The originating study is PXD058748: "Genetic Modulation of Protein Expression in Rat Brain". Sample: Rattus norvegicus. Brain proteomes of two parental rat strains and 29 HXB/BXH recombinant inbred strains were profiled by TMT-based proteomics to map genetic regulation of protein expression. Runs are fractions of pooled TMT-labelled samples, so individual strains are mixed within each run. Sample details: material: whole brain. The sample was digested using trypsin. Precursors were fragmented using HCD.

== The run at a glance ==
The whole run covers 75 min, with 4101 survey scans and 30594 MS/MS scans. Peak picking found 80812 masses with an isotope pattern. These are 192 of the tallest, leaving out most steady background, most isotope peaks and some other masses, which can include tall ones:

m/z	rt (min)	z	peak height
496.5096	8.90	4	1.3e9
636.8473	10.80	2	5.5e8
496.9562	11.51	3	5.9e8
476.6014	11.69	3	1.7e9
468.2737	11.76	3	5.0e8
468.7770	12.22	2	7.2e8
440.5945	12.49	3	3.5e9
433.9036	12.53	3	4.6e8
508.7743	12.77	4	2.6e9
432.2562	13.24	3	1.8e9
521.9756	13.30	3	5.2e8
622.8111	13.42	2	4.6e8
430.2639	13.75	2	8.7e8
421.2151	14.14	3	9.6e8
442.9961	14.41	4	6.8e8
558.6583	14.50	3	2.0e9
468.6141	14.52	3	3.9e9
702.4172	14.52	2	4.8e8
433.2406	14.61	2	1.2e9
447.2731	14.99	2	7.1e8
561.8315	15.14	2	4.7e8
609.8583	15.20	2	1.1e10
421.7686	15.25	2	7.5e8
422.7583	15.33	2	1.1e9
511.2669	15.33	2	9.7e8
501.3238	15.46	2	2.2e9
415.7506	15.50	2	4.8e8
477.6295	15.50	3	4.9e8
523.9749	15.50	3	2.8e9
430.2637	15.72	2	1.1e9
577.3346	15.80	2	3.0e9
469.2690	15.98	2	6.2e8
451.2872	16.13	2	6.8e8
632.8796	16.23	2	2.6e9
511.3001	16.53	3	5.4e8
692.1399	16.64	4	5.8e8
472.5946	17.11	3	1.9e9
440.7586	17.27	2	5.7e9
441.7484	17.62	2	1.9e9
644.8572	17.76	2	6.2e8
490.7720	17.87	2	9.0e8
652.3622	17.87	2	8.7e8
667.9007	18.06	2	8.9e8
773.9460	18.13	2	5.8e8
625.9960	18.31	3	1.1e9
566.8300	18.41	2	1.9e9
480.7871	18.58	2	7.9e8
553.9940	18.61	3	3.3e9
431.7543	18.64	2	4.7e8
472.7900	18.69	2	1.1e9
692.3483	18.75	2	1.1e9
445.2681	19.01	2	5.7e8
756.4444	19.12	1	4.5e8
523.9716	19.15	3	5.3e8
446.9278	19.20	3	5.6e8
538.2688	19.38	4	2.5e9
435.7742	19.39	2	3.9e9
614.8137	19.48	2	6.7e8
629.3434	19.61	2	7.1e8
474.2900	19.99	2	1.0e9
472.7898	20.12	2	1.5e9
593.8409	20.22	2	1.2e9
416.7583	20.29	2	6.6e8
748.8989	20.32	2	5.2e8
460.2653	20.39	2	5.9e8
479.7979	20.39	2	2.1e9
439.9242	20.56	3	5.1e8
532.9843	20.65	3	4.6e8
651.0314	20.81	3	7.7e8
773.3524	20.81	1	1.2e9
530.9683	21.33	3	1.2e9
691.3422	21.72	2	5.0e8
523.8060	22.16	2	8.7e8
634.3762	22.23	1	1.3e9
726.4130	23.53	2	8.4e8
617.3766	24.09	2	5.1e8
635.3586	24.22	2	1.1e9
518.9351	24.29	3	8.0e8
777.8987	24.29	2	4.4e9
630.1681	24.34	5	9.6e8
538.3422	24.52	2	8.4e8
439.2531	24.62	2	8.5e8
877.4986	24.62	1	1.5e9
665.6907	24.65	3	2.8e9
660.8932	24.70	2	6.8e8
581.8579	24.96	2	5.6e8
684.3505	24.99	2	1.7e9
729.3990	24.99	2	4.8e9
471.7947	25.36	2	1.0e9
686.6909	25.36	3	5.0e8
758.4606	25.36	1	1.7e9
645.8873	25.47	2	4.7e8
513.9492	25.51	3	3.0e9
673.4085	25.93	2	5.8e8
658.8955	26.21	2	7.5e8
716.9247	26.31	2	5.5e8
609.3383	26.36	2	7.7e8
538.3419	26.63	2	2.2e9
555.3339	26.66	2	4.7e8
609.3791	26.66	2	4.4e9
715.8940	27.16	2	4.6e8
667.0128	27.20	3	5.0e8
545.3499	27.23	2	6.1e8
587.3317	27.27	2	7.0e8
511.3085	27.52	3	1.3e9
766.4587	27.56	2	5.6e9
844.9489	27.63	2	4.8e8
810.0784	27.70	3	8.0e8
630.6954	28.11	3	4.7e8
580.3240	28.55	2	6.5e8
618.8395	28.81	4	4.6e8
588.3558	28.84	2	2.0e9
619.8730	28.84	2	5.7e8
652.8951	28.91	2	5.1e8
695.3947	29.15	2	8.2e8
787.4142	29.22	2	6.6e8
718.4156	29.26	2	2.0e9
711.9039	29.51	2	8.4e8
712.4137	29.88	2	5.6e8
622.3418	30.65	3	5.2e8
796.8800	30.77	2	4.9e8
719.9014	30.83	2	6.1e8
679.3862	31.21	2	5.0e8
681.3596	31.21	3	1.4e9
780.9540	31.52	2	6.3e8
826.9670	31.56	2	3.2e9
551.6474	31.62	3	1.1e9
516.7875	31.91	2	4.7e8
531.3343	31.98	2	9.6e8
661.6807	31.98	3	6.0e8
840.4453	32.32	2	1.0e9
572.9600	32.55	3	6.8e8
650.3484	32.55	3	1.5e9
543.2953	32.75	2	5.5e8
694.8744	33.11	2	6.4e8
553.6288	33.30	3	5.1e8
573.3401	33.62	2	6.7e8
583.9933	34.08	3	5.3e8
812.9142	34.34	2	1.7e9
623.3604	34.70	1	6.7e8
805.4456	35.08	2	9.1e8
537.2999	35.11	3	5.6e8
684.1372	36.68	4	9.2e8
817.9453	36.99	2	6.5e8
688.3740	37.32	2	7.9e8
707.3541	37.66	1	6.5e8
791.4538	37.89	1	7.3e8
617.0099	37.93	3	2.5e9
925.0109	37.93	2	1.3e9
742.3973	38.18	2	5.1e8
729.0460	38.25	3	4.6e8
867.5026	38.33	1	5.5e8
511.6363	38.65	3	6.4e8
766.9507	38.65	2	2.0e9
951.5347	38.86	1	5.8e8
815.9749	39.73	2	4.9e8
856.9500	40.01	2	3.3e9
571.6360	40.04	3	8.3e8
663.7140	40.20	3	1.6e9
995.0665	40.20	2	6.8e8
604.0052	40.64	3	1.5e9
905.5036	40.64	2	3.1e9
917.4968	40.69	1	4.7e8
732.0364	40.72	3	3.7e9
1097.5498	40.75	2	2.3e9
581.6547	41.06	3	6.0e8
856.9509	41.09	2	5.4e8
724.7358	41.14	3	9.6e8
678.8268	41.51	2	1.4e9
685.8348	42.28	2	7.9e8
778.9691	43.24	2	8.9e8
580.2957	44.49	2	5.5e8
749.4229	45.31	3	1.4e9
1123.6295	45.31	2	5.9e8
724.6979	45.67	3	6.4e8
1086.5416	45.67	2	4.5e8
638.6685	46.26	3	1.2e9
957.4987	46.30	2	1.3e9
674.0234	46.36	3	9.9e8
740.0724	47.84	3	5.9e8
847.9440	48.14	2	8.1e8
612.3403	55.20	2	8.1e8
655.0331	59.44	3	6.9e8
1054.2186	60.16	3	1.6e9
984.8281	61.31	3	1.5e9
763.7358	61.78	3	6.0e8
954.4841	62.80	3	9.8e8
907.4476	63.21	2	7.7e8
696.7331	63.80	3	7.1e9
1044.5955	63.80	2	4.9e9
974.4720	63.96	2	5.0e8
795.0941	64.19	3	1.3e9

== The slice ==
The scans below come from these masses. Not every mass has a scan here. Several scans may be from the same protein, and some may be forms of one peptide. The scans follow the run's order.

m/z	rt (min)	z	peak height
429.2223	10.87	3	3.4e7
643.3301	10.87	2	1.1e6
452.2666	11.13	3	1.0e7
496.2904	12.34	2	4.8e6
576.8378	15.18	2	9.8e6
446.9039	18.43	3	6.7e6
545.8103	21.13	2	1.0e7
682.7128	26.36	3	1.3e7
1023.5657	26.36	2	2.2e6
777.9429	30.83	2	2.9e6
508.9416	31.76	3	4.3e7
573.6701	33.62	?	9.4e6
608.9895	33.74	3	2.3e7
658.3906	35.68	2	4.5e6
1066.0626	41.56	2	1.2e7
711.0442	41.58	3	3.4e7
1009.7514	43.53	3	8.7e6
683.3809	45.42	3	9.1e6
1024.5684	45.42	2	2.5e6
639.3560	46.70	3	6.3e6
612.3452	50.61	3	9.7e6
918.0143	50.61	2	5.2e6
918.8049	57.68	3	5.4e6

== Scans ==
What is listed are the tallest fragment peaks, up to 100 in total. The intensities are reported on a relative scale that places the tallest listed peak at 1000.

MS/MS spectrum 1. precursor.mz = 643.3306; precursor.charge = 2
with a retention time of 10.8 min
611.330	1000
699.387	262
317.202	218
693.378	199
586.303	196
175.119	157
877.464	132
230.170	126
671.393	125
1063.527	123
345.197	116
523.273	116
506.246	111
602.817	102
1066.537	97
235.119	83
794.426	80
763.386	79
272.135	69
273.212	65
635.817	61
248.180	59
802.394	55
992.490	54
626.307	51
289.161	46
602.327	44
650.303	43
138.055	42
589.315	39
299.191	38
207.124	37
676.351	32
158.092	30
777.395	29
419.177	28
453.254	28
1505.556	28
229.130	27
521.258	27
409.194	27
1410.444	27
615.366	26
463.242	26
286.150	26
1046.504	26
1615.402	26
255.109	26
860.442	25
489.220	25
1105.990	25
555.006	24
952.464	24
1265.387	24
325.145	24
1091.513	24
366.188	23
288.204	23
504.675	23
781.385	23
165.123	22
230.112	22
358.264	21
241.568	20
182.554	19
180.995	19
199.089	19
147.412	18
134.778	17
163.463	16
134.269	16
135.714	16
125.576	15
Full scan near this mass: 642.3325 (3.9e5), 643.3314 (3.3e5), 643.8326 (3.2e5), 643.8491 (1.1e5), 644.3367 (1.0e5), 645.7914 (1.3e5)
Candidates, best first:
1. [TMT6plex]-DM[Oxidation]TGLPHNR (confidence 0.99)
Fragment matches: precursor-CH4SO++ (611.330), b(5)-CH4SO (699.387), a(1) (317.202), y(6) (693.378), b(4)-CH4SO (586.303), y(1) (175.119), y(8)-CH4SO (877.464), intact tag (230.170), b(1) (345.197), y(4) (523.273), y(4)-NH3 (506.246), y(7) (794.426), b(5) (763.386), y(2)-NH3 (272.135), y(2) (289.161), b(4) (650.303), y(6)-NH3 (676.351), y(1)-NH3 (158.092), y(7)-NH3 (777.395), y(3)-NH3 (409.194), b(6) (860.442)

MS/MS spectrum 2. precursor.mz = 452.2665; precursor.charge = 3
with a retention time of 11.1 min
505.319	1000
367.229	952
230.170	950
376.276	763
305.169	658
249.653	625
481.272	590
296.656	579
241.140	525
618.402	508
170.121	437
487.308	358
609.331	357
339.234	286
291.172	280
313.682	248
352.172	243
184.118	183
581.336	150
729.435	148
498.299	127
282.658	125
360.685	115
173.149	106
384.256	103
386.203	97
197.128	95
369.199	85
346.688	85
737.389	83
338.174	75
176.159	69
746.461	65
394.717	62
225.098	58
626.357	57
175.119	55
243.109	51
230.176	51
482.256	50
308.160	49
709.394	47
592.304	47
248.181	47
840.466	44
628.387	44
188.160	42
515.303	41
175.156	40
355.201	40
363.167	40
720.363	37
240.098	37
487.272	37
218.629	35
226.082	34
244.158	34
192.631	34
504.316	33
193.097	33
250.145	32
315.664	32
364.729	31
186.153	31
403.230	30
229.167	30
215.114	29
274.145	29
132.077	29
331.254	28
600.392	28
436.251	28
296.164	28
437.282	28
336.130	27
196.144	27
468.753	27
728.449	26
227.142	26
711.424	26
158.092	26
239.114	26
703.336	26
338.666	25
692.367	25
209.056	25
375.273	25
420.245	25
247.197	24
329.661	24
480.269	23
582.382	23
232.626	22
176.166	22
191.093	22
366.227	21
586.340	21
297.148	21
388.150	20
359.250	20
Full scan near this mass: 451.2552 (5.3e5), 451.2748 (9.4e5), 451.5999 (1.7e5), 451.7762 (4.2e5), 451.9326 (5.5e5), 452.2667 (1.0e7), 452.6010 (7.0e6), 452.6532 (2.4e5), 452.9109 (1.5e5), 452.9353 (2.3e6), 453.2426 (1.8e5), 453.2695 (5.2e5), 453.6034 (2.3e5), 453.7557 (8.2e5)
Candidates, best first:
1. [TMT6plex]-HNQQLEK[TMT6plex] (confidence 0.99)
Fragment matches: y(2) (505.319), b(1) (367.229), intact tag (230.170), y(1) (376.276), b(3)++ (305.169), b(2) (481.272), b(3)-NH3++ (296.656), b(2)++ (241.140), y(3) (618.402), y(2)-H2O (487.308), b(3) (609.331), a(1) (339.234), b(1)++ (184.118), a(3) (581.336), y(4)-NH3 (729.435), b(4)-NH3++ (360.685), b(4)++ (369.199), b(4) (737.389), y(4) (746.461), int. NQ (243.109), a(4) (709.394), b(3)-NH3 (592.304), b(4)-NH3 (720.363), y(2)-H2O++ (244.158), y(4)-H2O++ (364.729), int. NQ-CO (215.114), y(3)-H2O (600.392), b(3)-H2O++ (296.164), y(4)-H2O (728.449), b(2)-NH3++ (232.626), y(1)-NH3 (359.250)

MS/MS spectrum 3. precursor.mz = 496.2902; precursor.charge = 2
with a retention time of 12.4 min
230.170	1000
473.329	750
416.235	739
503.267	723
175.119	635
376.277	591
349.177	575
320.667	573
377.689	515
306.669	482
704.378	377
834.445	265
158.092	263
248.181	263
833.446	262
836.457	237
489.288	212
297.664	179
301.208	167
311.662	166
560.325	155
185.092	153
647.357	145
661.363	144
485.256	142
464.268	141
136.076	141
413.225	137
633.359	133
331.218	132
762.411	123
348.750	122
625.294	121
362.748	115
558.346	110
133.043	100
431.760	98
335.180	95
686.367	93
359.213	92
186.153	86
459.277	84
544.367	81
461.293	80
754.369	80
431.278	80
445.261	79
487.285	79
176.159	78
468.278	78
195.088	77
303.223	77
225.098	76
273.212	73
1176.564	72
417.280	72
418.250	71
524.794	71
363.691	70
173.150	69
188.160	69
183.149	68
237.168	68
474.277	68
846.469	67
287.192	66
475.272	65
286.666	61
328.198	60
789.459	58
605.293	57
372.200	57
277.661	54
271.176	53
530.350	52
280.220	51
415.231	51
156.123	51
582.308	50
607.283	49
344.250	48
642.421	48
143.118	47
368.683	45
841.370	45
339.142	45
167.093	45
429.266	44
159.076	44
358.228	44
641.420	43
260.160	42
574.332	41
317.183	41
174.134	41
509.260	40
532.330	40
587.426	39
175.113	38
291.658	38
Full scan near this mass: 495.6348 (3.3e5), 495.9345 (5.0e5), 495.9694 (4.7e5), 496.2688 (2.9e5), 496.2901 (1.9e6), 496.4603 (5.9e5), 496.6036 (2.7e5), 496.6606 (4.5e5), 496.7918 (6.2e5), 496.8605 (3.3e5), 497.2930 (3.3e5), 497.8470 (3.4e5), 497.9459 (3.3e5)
Candidates, best first:
1. [TMT6plex]-TSAASGLR (confidence 0.99)
Fragment matches: intact tag (230.170), y(1) (175.119), b(6) (704.378), y(1)-NH3 (158.092), b(3) (489.288), b(4) (560.325), b(5) (647.357), y(7) (661.363), b(1) (331.218), b(6)-H2O (686.367), a(3) (461.293), precursor-H2O++ (487.285), a(1) (303.223), b(2) (418.250), y(3)-NH3 (328.198), y(2)-NH3 (271.176), y(4)-NH3 (415.231), y(6) (574.332), a(4) (532.330)

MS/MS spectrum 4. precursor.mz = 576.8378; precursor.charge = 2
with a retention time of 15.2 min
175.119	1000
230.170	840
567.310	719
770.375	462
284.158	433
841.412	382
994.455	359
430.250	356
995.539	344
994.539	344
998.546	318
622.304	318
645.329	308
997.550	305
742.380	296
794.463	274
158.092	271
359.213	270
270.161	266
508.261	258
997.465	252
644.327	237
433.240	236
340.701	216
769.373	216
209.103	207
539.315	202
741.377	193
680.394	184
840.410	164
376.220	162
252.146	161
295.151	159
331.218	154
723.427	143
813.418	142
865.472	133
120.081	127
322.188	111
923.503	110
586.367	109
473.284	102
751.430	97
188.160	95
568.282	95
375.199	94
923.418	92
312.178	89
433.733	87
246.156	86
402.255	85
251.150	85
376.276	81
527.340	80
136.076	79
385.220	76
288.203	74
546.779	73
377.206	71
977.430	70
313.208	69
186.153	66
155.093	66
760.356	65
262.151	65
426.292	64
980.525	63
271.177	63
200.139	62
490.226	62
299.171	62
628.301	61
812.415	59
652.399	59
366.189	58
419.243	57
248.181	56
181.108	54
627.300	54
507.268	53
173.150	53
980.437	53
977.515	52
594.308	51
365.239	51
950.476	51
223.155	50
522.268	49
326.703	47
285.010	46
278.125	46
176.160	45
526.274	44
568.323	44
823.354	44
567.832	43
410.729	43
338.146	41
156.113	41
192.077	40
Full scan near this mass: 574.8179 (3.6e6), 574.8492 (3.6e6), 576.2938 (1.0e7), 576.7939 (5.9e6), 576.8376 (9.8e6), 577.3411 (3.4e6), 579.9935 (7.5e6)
Candidates, best first:
1. [TMT6plex]-EAHLANLR (confidence 0.99)
Fragment matches: y(1) (175.119), intact tag (230.170), b(3) (567.310), b(2) (430.250), y(7) (794.463), y(1)-NH3 (158.092), b(1) (359.213), b(6)++ (433.240), b(4)++ (340.701), a(3) (539.315), b(4) (680.394), b(5)++ (376.220), a(1) (331.218), y(6) (723.427), b(6) (865.472), int. AHL (322.188), y(5) (586.367), y(4) (473.284), b(5) (751.430), a(2) (402.255), y(3)-NH3 (385.220), y(2) (288.203), y(2)-NH3 (271.177), int. LAN (299.171), a(4) (652.399), precursor-NH3++ (568.323), precursor-H2O++ (567.832)
Another precursor seems to contribute: [TMT6plex]-YDNFAHR [z=2] - y(2) (312.178), b(2) (508.261), b(3) (622.304), y(5) (644.327), b(4) (769.373), b(5) (840.410)

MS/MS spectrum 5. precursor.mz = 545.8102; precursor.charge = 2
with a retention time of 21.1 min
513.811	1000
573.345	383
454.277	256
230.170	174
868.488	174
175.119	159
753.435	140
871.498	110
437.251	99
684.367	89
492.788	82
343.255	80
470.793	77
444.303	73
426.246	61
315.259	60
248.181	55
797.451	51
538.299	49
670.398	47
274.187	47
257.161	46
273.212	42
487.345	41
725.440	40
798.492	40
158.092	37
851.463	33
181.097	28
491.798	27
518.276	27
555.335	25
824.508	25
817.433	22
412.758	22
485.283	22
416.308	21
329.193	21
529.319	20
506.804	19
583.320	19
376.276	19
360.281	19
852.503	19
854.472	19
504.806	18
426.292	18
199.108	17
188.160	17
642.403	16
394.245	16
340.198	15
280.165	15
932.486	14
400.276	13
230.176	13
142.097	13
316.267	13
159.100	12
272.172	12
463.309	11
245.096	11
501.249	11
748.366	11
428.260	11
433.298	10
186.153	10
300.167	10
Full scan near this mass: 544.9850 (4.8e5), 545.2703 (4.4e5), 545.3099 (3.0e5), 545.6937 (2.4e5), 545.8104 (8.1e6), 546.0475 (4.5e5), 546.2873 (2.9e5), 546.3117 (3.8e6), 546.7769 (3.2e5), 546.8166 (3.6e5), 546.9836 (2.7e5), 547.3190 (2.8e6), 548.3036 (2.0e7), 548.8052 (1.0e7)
Candidates, best first:
1. [TMT6plex]-LTEPM[Oxidation]VR (confidence 0.99)
Fragment matches: precursor-CH4SO++ (513.811), b(3) (573.345), y(4)-CH4SO (454.277), intact tag (230.170), y(1) (175.119), b(5)-CH4SO (753.435), y(6)-CH4SO (684.367), b(1) (343.255), b(2) (444.303), a(1) (315.259), b(4) (670.398), y(2) (274.187), y(2)-NH3 (257.161), y(1)-NH3 (158.092), y(4) (518.276), b(3)-H2O (555.335), b(5) (817.433), a(2) (416.308), y(5)-CH4SO (583.320), b(6)-CH4SO (852.503), b(2)-H2O (426.292), a(4) (642.403), y(4)-NH3 (501.249), y(6) (748.366)

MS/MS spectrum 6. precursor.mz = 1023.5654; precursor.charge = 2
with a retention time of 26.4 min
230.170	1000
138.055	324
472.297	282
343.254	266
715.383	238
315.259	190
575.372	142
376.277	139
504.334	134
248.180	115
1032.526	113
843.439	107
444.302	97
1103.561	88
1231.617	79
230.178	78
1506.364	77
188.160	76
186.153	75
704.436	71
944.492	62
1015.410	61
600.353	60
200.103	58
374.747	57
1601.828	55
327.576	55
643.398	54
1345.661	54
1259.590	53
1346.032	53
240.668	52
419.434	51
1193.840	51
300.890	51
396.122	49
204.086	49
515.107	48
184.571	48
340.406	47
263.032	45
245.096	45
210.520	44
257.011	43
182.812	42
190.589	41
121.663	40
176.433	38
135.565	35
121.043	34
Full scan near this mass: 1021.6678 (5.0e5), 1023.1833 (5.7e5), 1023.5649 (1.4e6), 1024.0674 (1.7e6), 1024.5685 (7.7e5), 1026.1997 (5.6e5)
Candidates, best first:
1. [TMT6plex]-LEQDQTSAQLQAQK[TMT6plex] (confidence 0.99)
Fragment matches: intact tag (230.170), b(2) (472.297), b(1) (343.254), b(4) (715.383), a(1) (315.259), y(3) (575.372), y(1) (376.277), y(2) (504.334), b(5) (843.439), a(2) (444.302), b(6) (944.492), b(3) (600.353)

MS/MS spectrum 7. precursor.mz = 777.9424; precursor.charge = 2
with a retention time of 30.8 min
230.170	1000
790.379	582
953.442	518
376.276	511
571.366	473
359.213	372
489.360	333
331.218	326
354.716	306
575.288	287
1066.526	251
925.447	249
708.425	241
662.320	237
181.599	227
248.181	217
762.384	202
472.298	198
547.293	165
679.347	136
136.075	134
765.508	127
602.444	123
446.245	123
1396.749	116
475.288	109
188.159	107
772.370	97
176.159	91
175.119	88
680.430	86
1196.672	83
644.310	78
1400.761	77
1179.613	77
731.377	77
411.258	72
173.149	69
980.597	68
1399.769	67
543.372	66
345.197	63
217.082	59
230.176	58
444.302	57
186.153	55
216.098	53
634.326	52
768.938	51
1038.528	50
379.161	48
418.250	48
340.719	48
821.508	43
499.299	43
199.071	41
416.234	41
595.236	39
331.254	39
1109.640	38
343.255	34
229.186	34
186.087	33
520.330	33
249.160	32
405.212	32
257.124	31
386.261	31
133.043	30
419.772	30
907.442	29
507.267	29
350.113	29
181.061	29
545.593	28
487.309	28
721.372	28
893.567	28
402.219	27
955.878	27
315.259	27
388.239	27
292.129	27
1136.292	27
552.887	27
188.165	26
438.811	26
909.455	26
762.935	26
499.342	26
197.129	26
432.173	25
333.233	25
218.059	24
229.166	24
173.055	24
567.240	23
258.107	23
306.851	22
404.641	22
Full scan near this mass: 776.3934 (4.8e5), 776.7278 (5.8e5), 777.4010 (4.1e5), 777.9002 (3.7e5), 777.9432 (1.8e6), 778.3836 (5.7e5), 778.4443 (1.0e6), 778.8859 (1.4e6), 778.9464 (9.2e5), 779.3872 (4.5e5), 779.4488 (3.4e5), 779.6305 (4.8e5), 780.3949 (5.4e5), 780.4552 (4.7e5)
Candidates, best first:
1. [TMT6plex]-ESESQYILK[TMT6plex] (confidence 0.99)
Fragment matches: intact tag (230.170), b(5) (790.379), b(6) (953.442), y(1) (376.276), b(1) (359.213), y(2) (489.360), a(1) (331.218), b(3) (575.288), b(7) (1066.526), a(6) (925.447), b(4) (662.320), a(5) (762.384), a(3) (547.293), imm Y (136.075), y(4) (765.508), y(3) (602.444), b(2) (446.245), b(5)-H2O (772.370), y(8) (1196.672), b(4)-H2O (644.310), b(8) (1179.613), y(6) (980.597), int. SE (217.082), int. SQ (216.098), a(4) (634.326), precursor-H2O++ (768.938), a(7) (1038.528), int. SQY (379.161), a(2) (418.250), int. SE-H2O (199.071), y(7) (1109.640), int. QYI (405.212), y(5) (893.567), int. QY (292.129), int. SESQ (432.173)

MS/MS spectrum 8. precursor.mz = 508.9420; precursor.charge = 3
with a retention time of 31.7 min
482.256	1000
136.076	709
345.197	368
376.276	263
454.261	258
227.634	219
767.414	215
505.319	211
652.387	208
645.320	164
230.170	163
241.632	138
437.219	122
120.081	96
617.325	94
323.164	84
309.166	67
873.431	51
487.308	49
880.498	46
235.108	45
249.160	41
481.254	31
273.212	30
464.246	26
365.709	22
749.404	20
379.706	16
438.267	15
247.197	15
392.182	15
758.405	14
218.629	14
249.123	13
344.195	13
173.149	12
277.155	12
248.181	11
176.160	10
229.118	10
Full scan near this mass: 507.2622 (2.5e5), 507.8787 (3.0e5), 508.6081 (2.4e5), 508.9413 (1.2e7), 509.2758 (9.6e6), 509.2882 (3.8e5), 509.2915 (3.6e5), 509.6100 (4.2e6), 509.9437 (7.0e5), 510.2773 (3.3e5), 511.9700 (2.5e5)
Candidates, best first:
1. [TMT6plex]-DHYLDFEK[TMT6plex] (confidence 0.99)
Fragment matches: b(2) (482.256), imm Y (136.076), b(1) (345.197), y(1) (376.276), a(2) (454.261), y(4) (767.414), y(2) (505.319), y(3) (652.387), b(3) (645.320), intact tag (230.170), b(2)++ (241.632), b(5)++ (437.219), imm F (120.081), a(3) (617.325), b(3)++ (323.164), b(5) (873.431), y(2)-H2O (487.308), y(5) (880.498), int. YL-CO (249.160), b(2)-H2O (464.246), y(4)-H2O (749.404), b(4)++ (379.706), int. YLD (392.182), b(4) (758.405), int. YL (277.155), int. LD (229.118)

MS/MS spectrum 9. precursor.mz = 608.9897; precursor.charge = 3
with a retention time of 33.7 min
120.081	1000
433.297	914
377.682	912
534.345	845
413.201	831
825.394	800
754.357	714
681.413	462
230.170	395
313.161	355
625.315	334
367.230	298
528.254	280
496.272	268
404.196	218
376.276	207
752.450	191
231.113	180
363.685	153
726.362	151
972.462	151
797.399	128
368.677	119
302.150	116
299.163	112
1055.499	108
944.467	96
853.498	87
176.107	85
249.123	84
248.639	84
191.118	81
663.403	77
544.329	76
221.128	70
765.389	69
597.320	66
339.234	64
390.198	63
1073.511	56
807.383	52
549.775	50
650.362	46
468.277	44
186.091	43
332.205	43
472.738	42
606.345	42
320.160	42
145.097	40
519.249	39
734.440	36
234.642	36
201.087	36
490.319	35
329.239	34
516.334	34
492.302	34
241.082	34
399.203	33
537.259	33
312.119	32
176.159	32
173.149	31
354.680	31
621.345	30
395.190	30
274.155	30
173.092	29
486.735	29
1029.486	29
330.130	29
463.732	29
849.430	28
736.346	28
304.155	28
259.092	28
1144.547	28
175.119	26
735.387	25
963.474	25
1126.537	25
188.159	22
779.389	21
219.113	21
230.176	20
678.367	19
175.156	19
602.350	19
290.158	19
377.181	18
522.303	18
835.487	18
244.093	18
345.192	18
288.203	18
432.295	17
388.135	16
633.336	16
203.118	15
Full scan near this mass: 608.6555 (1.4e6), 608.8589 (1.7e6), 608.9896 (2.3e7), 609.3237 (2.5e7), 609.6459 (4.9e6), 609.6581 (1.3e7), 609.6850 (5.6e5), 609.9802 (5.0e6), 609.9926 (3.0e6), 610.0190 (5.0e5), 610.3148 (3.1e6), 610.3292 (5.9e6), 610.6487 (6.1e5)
Candidates, best first:
1. [TMT6plex]-HEEEAFTAFTGK[TMT6plex] (confidence 0.99)
Fragment matches: imm F (120.081), y(2) (433.297), b(4)++ (377.682), y(3) (534.345), b(5)++ (413.201), b(5) (825.394), b(4) (754.357), y(4) (681.413), intact tag (230.170), b(3)++ (313.161), b(3) (625.315), b(1) (367.230), b(7)-H2O++ (528.254), b(2) (496.272), b(5)-H2O++ (404.196), y(1) (376.276), y(5) (752.450), int. FT-H2O (231.113), a(4) (726.362), b(6) (972.462), a(5) (797.399), b(4)-H2O++ (368.677), int. AFT-H2O (302.150), b(7)-H2O (1055.499), a(6) (944.467), y(6) (853.498), int. FT (249.123), b(2)++ (248.639), int. AF-CO (191.118), y(4)-H2O (663.403), int. FT-CO (221.128), a(3) (597.320), a(1) (339.234), b(7) (1073.511), b(5)-H2O (807.383), a(2) (468.277), y(4)-H2O++ (332.205), int. AFT (320.160), int. TA-CO (145.097), y(5)-H2O (734.440), int. EA (201.087), y(3)-H2O (516.334), int. EE-H2O (241.082), b(7)++ (537.259), int. EEA-H2O (312.119), int. TA (173.092), b(6)++ (486.735), int. EEA (330.130), b(4)-H2O (736.346), b(3)-H2O++ (304.155), int. EE (259.092), b(8) (1144.547), b(8)-H2O (1126.537), int. AF (219.113), int. AFTG (377.181), y(6)-H2O (835.487), int. EEE (388.135)

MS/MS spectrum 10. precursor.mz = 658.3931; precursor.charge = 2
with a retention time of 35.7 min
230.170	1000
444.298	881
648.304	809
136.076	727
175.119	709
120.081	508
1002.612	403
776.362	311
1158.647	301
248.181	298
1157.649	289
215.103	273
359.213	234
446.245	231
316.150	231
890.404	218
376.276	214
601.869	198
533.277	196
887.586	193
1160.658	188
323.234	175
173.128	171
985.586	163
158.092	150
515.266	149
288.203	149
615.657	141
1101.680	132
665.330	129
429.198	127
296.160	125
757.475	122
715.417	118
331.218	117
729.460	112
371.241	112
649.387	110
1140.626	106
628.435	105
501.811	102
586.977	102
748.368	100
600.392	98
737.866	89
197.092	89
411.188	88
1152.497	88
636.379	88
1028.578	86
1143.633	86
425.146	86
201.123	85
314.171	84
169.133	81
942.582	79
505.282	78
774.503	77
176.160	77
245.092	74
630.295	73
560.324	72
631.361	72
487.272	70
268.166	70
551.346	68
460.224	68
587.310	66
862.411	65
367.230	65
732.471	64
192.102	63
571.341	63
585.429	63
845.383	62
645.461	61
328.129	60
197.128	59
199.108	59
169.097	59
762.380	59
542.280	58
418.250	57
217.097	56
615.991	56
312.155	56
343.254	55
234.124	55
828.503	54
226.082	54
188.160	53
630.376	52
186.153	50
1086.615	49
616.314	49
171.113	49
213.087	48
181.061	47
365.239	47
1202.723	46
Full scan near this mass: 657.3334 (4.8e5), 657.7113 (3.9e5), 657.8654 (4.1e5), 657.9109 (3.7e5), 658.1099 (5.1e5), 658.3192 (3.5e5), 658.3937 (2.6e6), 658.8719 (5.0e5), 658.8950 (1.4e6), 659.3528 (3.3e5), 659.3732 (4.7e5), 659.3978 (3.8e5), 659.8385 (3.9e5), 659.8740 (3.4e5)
Candidates, best first:
1. [Acetyl]-ATVDLEK[TMT6plex]LR (confidence 0.99)
Fragment matches: intact tag (230.170), y(5)++ (444.298), y(1) (175.119), y(6) (1002.612), b(2) (215.103), int. TVD (316.150), y(8)++ (601.869), y(5) (887.586), y(6)-NH3 (985.586), y(1)-NH3 (158.092), y(2) (288.203), y(7) (1101.680), b(4) (429.198), b(3)-H2O (296.160), y(4)-NH3 (757.475), int. DLEK[TMT6plex] (715.417), precursor-H2O++ (649.387), y(3)-NH3 (628.435), y(6)++ (501.811), int. LEK[TMT6plex] (600.392), b(2)-H2O (197.092), b(4)-H2O (411.188), b(7) (1028.578), b(3) (314.171), y(4) (774.503), y(7)++ (551.346), b(8)++ (571.341), y(3) (645.461), b(5) (542.280), y(8) (1202.723)

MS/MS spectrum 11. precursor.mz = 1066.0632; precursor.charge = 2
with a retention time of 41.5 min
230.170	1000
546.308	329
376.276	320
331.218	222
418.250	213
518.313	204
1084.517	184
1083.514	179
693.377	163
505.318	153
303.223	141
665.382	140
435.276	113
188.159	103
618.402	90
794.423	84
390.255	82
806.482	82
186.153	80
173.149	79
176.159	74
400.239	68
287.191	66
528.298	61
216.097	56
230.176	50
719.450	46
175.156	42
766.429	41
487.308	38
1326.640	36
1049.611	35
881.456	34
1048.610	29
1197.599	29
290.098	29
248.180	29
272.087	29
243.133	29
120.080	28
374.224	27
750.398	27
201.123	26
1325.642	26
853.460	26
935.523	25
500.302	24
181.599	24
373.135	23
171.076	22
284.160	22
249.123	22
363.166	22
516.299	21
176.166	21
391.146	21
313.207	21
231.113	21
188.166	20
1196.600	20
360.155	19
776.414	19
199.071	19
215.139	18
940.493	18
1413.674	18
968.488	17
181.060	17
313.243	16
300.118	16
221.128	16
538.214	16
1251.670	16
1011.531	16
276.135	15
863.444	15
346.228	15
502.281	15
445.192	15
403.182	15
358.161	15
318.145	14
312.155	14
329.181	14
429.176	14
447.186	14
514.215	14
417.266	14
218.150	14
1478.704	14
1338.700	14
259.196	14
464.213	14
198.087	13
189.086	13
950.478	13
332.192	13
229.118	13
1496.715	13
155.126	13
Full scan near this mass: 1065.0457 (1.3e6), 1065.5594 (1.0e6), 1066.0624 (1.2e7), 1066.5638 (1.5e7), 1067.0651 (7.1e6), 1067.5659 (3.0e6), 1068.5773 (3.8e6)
Candidates, best first:
1. [TMT6plex]-TSQFTSSDLESTLEK[TMT6plex] (confidence 0.99)
Fragment matches: intact tag (230.170), b(3) (546.308), y(1) (376.276), b(1) (331.218), b(2) (418.250), a(3) (518.313), b(8) iso1 (1084.517), b(8) (1083.514), b(4) (693.377), y(2) (505.318), a(1) (303.223), a(4) (665.382), y(3) (618.402), b(5) (794.423), a(2) (390.255), y(5) (806.482), b(2)-H2O (400.239), b(3)-H2O (528.298), int. SQ (216.097), y(4) (719.450), a(5) (766.429), y(2)-H2O (487.308), b(10) iso1 (1326.640), y(7) iso1 (1049.611), b(6) (881.456), y(7) (1048.610), b(9) iso1 (1197.599), int. SSD (290.098), int. SSD-H2O (272.087), int. LE (243.133), imm F (120.080), int. DL-CO (201.123), b(10) (1325.642), a(6) (853.460), y(6) (935.523), int. TS-H2O (171.076), int. FT (249.123), int. SQF (363.166), y(7)-NH3++ (516.299), int. TSSD (391.146), int. FT-H2O (231.113), b(9) (1196.600), b(5)-H2O (776.414), int. TL (215.139), a(7) (940.493), b(7) (968.488), int. FT-CO (221.128), int. QF (276.135), b(6)-H2O (863.444), int. SDLE (445.192), int. SSDL (403.182), int. DLE (358.161), int. SQFT (464.213), int. SQ-H2O (198.087), int. TS (189.086), b(7)-H2O (950.478), int. DL (229.118)

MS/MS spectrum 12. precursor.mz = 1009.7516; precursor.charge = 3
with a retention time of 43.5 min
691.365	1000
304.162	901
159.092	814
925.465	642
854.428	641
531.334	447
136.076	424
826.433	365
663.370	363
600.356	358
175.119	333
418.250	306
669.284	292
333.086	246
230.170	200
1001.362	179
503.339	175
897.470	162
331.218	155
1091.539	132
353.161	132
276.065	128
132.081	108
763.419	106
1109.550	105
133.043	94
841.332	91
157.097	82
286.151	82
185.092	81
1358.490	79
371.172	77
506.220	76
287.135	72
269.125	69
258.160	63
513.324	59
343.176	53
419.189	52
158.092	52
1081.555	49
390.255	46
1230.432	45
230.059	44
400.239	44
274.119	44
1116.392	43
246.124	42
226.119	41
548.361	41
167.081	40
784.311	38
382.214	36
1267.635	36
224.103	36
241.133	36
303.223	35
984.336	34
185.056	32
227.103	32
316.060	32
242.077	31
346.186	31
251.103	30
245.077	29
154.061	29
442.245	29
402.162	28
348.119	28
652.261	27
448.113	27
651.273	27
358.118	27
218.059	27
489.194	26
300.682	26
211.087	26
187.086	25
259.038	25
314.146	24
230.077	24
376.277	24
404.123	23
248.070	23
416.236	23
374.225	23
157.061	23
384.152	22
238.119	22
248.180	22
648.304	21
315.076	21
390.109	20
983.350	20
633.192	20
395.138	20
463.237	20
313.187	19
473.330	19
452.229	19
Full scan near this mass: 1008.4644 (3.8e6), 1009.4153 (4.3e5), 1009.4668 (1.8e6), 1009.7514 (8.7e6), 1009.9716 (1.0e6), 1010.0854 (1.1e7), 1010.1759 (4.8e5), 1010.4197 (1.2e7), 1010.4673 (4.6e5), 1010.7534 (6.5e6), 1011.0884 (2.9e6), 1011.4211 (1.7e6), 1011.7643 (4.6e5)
Candidates, best first:
1. [TMT6plex]-TSLC[Carbamidomethyl]YAPSWVC[Carbamidomethyl]DGANDC[Carbamidomethyl]GDYSDER (confidence 0.99)
Fragment matches: b(4) (691.365), y(2) (304.162), imm W (159.092), b(6) (925.465), b(5) (854.428), b(3) (531.334), imm Y (136.076), a(5) (826.433), a(4) (663.370), y(1) (175.119), b(2) (418.250), y(5) (669.284), int. C[Carbamidomethyl]DG (333.086), intact tag (230.170), y(8) (1001.362), a(3) (503.339), a(6) (897.470), b(1) (331.218), b(8)-H2O (1091.539), int. PSW-H2O (353.161), int. C[Carbamidomethyl]D (276.065), b(8) (1109.550), imm C(cam) (133.043), y(7) (841.332), int. PS-CO (157.097), y(2)-H2O (286.151), int. PS (185.092), y(12) (1358.490), int. PSW (371.172), y(4) (506.220), y(2)-NH3 (287.135), b(3)-H2O (513.324), y(3) (419.189), y(1)-NH3 (158.092), a(8) (1081.555), a(2) (390.255), y(10) (1230.432), b(2)-H2O (400.239), int. SW (274.119), y(9) (1116.392), int. SW-CO (246.124), int. PS-H2O (167.081), y(6) (784.311), a(1) (303.223), y(8)-NH3 (984.336), int. YS (251.103), int. DE (245.077), y(3)-NH3 (402.162), y(5)-NH3 (652.261), int. DC[Carbamidomethyl]GD (448.113), y(5)-H2O (651.273), int. C[Carbamidomethyl]G (218.059), y(4)-NH3 (489.194), int. ND (230.077), int. C[Carbamidomethyl]DGA (404.123), int. C[Carbamidomethyl]D-CO (248.070), int. NDC[Carbamidomethyl] (390.109), y(8)-H2O (983.350), int. C[Carbamidomethyl]YA (395.138)

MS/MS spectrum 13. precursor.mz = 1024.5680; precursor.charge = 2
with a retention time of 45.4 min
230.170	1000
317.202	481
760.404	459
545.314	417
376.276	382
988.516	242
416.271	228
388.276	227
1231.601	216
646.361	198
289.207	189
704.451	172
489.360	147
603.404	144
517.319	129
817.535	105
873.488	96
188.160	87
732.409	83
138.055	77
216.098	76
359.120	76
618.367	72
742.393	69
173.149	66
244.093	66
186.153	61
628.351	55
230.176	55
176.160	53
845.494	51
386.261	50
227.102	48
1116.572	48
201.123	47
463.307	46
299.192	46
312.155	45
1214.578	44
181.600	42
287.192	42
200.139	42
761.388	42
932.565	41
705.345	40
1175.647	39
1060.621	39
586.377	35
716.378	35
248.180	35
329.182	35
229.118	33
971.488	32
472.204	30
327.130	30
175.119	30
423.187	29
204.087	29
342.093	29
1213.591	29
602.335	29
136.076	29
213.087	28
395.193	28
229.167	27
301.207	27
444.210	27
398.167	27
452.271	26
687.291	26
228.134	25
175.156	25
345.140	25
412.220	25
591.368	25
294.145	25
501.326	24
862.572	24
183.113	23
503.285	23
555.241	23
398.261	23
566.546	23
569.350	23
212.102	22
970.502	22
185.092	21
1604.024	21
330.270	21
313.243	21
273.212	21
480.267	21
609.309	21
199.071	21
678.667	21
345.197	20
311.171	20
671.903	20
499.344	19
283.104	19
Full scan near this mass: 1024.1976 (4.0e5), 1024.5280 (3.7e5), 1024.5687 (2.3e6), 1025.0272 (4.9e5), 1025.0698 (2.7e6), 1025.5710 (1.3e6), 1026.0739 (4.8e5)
Candidates, best first:
1. [TMT6plex]-SVETNIDQDITNLK[TMT6plex] (confidence 0.99)
Fragment matches: intact tag (230.170), b(1) (317.202), b(5) (760.404), b(3) (545.314), y(1) (376.276), b(7) (988.516), b(2) (416.271), a(2) (388.276), b(9) (1231.601), b(4) (646.361), a(1) (289.207), y(4) (704.451), y(2) (489.360), y(3) (603.404), a(3) (517.319), y(5) (817.535), b(6) (873.488), a(5) (732.409), int. TN (216.098), int. DQD (359.120), a(4) (618.367), b(5)-H2O (742.393), int. DQ (244.093), b(4)-H2O (628.351), a(6) (845.494), b(8) (1116.572), int. VE-CO (201.123), b(9)-NH3 (1214.578), int. NI-CO (200.139), y(6) (932.565), y(8) (1175.647), y(7) (1060.621), y(3)-NH3 (586.377), int. TNI (329.182), int. VE (229.118), b(7)-NH3 (971.488), int. IDQD (472.204), int. ETN-H2O (327.130), b(9)-H2O (1213.591), int. VETN (444.210), int. NI (228.134), int. ETN (345.140), b(2)-H2O (398.261), b(7)-H2O (970.502), int. TNI-H2O (311.171)

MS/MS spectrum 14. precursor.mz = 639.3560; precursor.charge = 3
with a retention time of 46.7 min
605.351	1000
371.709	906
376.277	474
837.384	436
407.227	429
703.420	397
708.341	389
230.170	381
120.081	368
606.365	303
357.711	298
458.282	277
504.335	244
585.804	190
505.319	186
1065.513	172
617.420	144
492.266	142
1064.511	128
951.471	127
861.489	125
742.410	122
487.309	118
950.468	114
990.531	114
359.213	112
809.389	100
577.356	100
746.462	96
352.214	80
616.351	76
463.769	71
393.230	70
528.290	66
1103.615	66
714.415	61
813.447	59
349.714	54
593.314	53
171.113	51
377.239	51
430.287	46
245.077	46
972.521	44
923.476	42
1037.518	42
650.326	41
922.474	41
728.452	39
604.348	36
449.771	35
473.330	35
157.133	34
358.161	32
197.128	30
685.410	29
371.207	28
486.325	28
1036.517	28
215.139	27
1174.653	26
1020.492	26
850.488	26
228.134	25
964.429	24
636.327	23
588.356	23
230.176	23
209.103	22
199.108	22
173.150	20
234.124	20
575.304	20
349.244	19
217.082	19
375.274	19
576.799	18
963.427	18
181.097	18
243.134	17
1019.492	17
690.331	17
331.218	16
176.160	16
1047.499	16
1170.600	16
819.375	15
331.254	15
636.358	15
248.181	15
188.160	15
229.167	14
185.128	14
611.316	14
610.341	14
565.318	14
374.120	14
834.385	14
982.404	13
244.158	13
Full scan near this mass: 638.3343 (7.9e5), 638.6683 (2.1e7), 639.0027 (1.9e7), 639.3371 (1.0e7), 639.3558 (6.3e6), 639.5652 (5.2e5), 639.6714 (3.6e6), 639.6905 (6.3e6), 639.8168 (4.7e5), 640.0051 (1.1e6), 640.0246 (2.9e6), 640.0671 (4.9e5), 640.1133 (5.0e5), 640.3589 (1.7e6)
Candidates, best first:
1. [TMT6plex]-EVFHALEDELQK[TMT6plex] (confidence 0.99)
Fragment matches: b(3) (605.351), b(4)++ (371.709), y(1) (376.277), b(5)++ (407.227), intact tag (230.170), imm F (120.081), b(2) (458.282), y(2) (504.335), b(8)++ (585.804), y(3) (617.420), y(5) (861.489), b(4) (742.410), y(2)-NH3 (487.309), y(6) (990.531), b(1) (359.213), a(3) (577.356), y(4) (746.462), b(6)++ (463.769), b(7)++ (528.290), y(7) (1103.615), a(4) (714.415), b(5) (813.447), a(2) (430.287), int. ED (245.077), y(6)-H2O (972.521), b(9)++ (650.326), y(4)-H2O (728.452), int. AL-CO (157.133), int. LED (358.161), y(2)-H2O (486.325), int. LE-CO (215.139), y(8) (1174.653), int. HA (209.103), int. ED-CO (217.082), b(8)-H2O++ (576.799), int. LE (243.134), a(1) (331.218), b(8) (1170.600), int. AL (185.128), int. EDE (374.120), y(2)-NH3++ (244.158)
Another precursor seems to contribute: [TMT6plex]-FDTDELNFPTEK[TMT6plex] [z=3] - b(2) (492.266), y(2) (505.319), b(3) (593.314), y(3) (606.365), y(4) (703.420), b(4) (708.341), b(5) (837.384), y(5) (850.488), b(6) (950.468), b(7) (1064.511)

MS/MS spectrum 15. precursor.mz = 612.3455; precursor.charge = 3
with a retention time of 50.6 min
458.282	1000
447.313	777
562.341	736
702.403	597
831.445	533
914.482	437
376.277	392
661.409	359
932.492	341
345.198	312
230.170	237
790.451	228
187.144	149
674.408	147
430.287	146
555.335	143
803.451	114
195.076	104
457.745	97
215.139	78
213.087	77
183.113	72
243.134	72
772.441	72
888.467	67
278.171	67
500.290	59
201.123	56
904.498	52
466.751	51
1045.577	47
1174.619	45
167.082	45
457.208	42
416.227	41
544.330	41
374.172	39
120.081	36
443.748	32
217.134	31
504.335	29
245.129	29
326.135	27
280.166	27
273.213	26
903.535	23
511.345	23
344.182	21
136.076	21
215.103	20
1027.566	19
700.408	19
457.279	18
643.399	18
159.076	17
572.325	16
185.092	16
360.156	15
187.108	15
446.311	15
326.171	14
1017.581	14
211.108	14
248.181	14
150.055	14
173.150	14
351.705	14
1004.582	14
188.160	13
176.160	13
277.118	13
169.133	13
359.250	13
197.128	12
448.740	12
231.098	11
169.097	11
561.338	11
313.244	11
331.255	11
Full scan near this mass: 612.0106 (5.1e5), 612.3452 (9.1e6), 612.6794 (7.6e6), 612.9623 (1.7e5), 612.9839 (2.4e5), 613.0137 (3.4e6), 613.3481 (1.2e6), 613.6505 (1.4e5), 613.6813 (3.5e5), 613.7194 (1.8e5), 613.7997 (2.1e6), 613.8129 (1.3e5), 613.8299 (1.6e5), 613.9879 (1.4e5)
Candidates, best first:
1. [TMT6plex]-DLPFETLEVDAK[TMT6plex] (confidence 0.99)
Fragment matches: b(2) (458.282), y(2) (447.313), y(3) (562.341), b(4) (702.403), b(5) (831.445), b(6)-H2O (914.482), y(1) (376.277), y(4) (661.409), b(6) (932.492), b(1) (345.198), intact tag (230.170), y(5) (790.451), int. TL-CO (187.144), a(4) (674.408), a(2) (430.287), b(3) (555.335), a(5) (803.451), int. TL (215.139), int. ET-H2O (213.087), int. LE (243.134), y(5)-H2O (772.441), a(6) (904.498), b(7) (1045.577), b(8) (1174.619), y(3)-H2O (544.330), int. PFE (374.172), imm F (120.081), int. PF-CO (217.134), int. PF (245.129), y(6) (903.535), int. ETL (344.182), int. VD (215.103), b(7)-H2O (1027.566), y(4)-H2O (643.399), int. VD-CO (187.108), int. ETL-H2O (326.171), a(7) (1017.581), y(7) (1004.582), int. FE (277.118), y(1)-NH3 (359.250), int. TL-H2O (197.128), int. ET (231.098)

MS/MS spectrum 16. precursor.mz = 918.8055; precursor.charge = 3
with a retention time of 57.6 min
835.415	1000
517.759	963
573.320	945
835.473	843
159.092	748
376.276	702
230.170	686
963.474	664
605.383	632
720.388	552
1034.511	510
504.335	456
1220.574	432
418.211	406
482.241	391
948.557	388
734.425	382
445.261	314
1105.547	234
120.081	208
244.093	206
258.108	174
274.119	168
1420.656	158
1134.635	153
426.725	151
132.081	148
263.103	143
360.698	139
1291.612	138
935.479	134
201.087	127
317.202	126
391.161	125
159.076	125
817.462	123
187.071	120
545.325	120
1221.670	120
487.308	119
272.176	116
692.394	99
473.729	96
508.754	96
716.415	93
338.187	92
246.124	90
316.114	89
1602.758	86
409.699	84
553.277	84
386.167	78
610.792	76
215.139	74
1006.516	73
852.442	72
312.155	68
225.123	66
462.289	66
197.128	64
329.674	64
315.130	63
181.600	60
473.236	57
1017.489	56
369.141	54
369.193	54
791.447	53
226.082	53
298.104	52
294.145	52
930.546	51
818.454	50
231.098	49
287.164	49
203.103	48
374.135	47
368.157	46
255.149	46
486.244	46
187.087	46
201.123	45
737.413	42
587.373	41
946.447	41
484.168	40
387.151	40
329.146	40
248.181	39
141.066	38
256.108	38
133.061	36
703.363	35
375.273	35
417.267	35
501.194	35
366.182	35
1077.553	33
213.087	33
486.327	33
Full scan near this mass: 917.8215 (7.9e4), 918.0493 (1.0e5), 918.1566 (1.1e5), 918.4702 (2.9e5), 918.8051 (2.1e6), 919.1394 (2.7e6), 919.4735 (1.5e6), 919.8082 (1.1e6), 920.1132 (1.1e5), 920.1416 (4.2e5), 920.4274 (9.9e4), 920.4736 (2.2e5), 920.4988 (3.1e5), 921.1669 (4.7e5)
Candidates, best first:
1. [TMT6plex]-SQQFDQAADAELSWITETQK[TMT6plex] (confidence 0.99)
Fragment matches: b(5) (835.415), b(3) (573.320), y(5) (835.473), imm W (159.092), y(1) (376.276), intact tag (230.170), b(6) (963.474), y(3) (605.383), b(4) (720.388), b(7) (1034.511), y(2) (504.335), b(9) (1220.574), y(6) (948.557), y(4) (734.425), b(2) (445.261), b(8) (1105.547), imm F (120.081), int. DQ (244.093), int. AAD (258.108), int. SW (274.119), b(11) (1420.656), y(7) (1134.635), int. FD (263.103), b(10) (1291.612), a(6) (935.479), int. AE (201.087), b(1) (317.202), int. QFD (391.161), int. AD-CO (159.076), y(5)-H2O (817.462), int. AD (187.071), a(3) (545.325), y(8) (1221.670), y(2)-NH3 (487.308), a(4) (692.394), y(4)-H2O (716.415), int. SW-CO (246.124), int. DAE (316.114), b(13)-H2O (1602.758), int. DQAA (386.167), int. IT (215.139), a(7) (1006.516), y(13)-NH3++ (852.442), int. IT-H2O (197.128), int. DQA (315.130), b(7)-NH3 (1017.489), int. DAE-H2O (298.104), y(6)-H2O (930.546), y(5)-NH3 (818.454), int. TE (231.098), int. TE-CO (203.103), int. LS (201.123), y(3)-H2O (587.373), b(6)-NH3 (946.447), int. ADAE (387.151), int. AADA (329.146), int. SW-H2O (256.108), b(4)-NH3 (703.363), a(2) (417.267), a(8) (1077.553), int. TE-H2O (213.087), y(2)-H2O (486.327)

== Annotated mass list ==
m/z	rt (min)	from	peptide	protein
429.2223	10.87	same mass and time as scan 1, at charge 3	[TMT6plex]-DM[Oxidation]TGLPHNR	Agfg1
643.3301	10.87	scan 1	[TMT6plex]-DM[Oxidation]TGLPHNR	Agfg1
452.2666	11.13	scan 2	[TMT6plex]-HNQQLEK[TMT6plex]	Erc2
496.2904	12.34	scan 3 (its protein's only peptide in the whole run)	[TMT6plex]-TSAASGLR	Arhgap27 (rests on one peptide)
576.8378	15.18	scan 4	[TMT6plex]-EAHLANLR	Erc2
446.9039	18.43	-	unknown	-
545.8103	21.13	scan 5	[TMT6plex]-LTEPM[Oxidation]VR	Ndufs1
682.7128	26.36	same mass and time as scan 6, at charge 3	[TMT6plex]-LEQDQTSAQLQAQK[TMT6plex]	Dst
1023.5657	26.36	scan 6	[TMT6plex]-LEQDQTSAQLQAQK[TMT6plex]	Dst
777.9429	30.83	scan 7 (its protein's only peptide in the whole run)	[TMT6plex]-ESESQYILK[TMT6plex]	Fat2 (rests on one peptide)
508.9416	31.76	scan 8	[TMT6plex]-DHYLDFEK[TMT6plex]	Psd3
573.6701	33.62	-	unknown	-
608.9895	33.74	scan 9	[TMT6plex]-HEEEAFTAFTGK[TMT6plex]	Mrps34
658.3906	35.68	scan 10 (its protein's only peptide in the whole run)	[Acetyl]-ATVDLEK[TMT6plex]LR	Pfkl (rests on one peptide)
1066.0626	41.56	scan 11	[TMT6plex]-TSQFTSSDLESTLEK[TMT6plex]	Lrpprc
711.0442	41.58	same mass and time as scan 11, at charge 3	[TMT6plex]-TSQFTSSDLESTLEK[TMT6plex]	Lrpprc
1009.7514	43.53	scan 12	[TMT6plex]-TSLC[Carbamidomethyl]YAPSWVC[Carbamidomethyl]DGANDC[Carbamidomethyl]GDYSDER	Lrp1
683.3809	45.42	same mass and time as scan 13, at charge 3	[TMT6plex]-SVETNIDQDITNLK[TMT6plex]	Dst
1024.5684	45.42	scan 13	[TMT6plex]-SVETNIDQDITNLK[TMT6plex]	Dst
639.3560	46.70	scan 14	[TMT6plex]-EVFHALEDELQK[TMT6plex]	Dst
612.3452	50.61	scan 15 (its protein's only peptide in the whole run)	[TMT6plex]-DLPFETLEVDAK[TMT6plex]	Mrpl39 (rests on one peptide)
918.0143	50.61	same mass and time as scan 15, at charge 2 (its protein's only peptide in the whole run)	[TMT6plex]-DLPFETLEVDAK[TMT6plex]	Mrpl39 (rests on one peptide)
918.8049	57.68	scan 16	[TMT6plex]-SQQFDQAADAELSWITETQK[TMT6plex]	Dst

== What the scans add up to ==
- Scans 2 and 4: 2 peptides of ERC protein 2 (Erc2, Q8K3M6). These scans cover residues 770-776 and 834-841 of its 957 residues.
- Scans 6, 13, 14 and 16: 4 peptides of Dystonin (Dst, A0A8I5ZQD4). These scans cover residues 1404-1415, 5923-5942, 5952-5965 and 6653-6666 of its 7701 residues.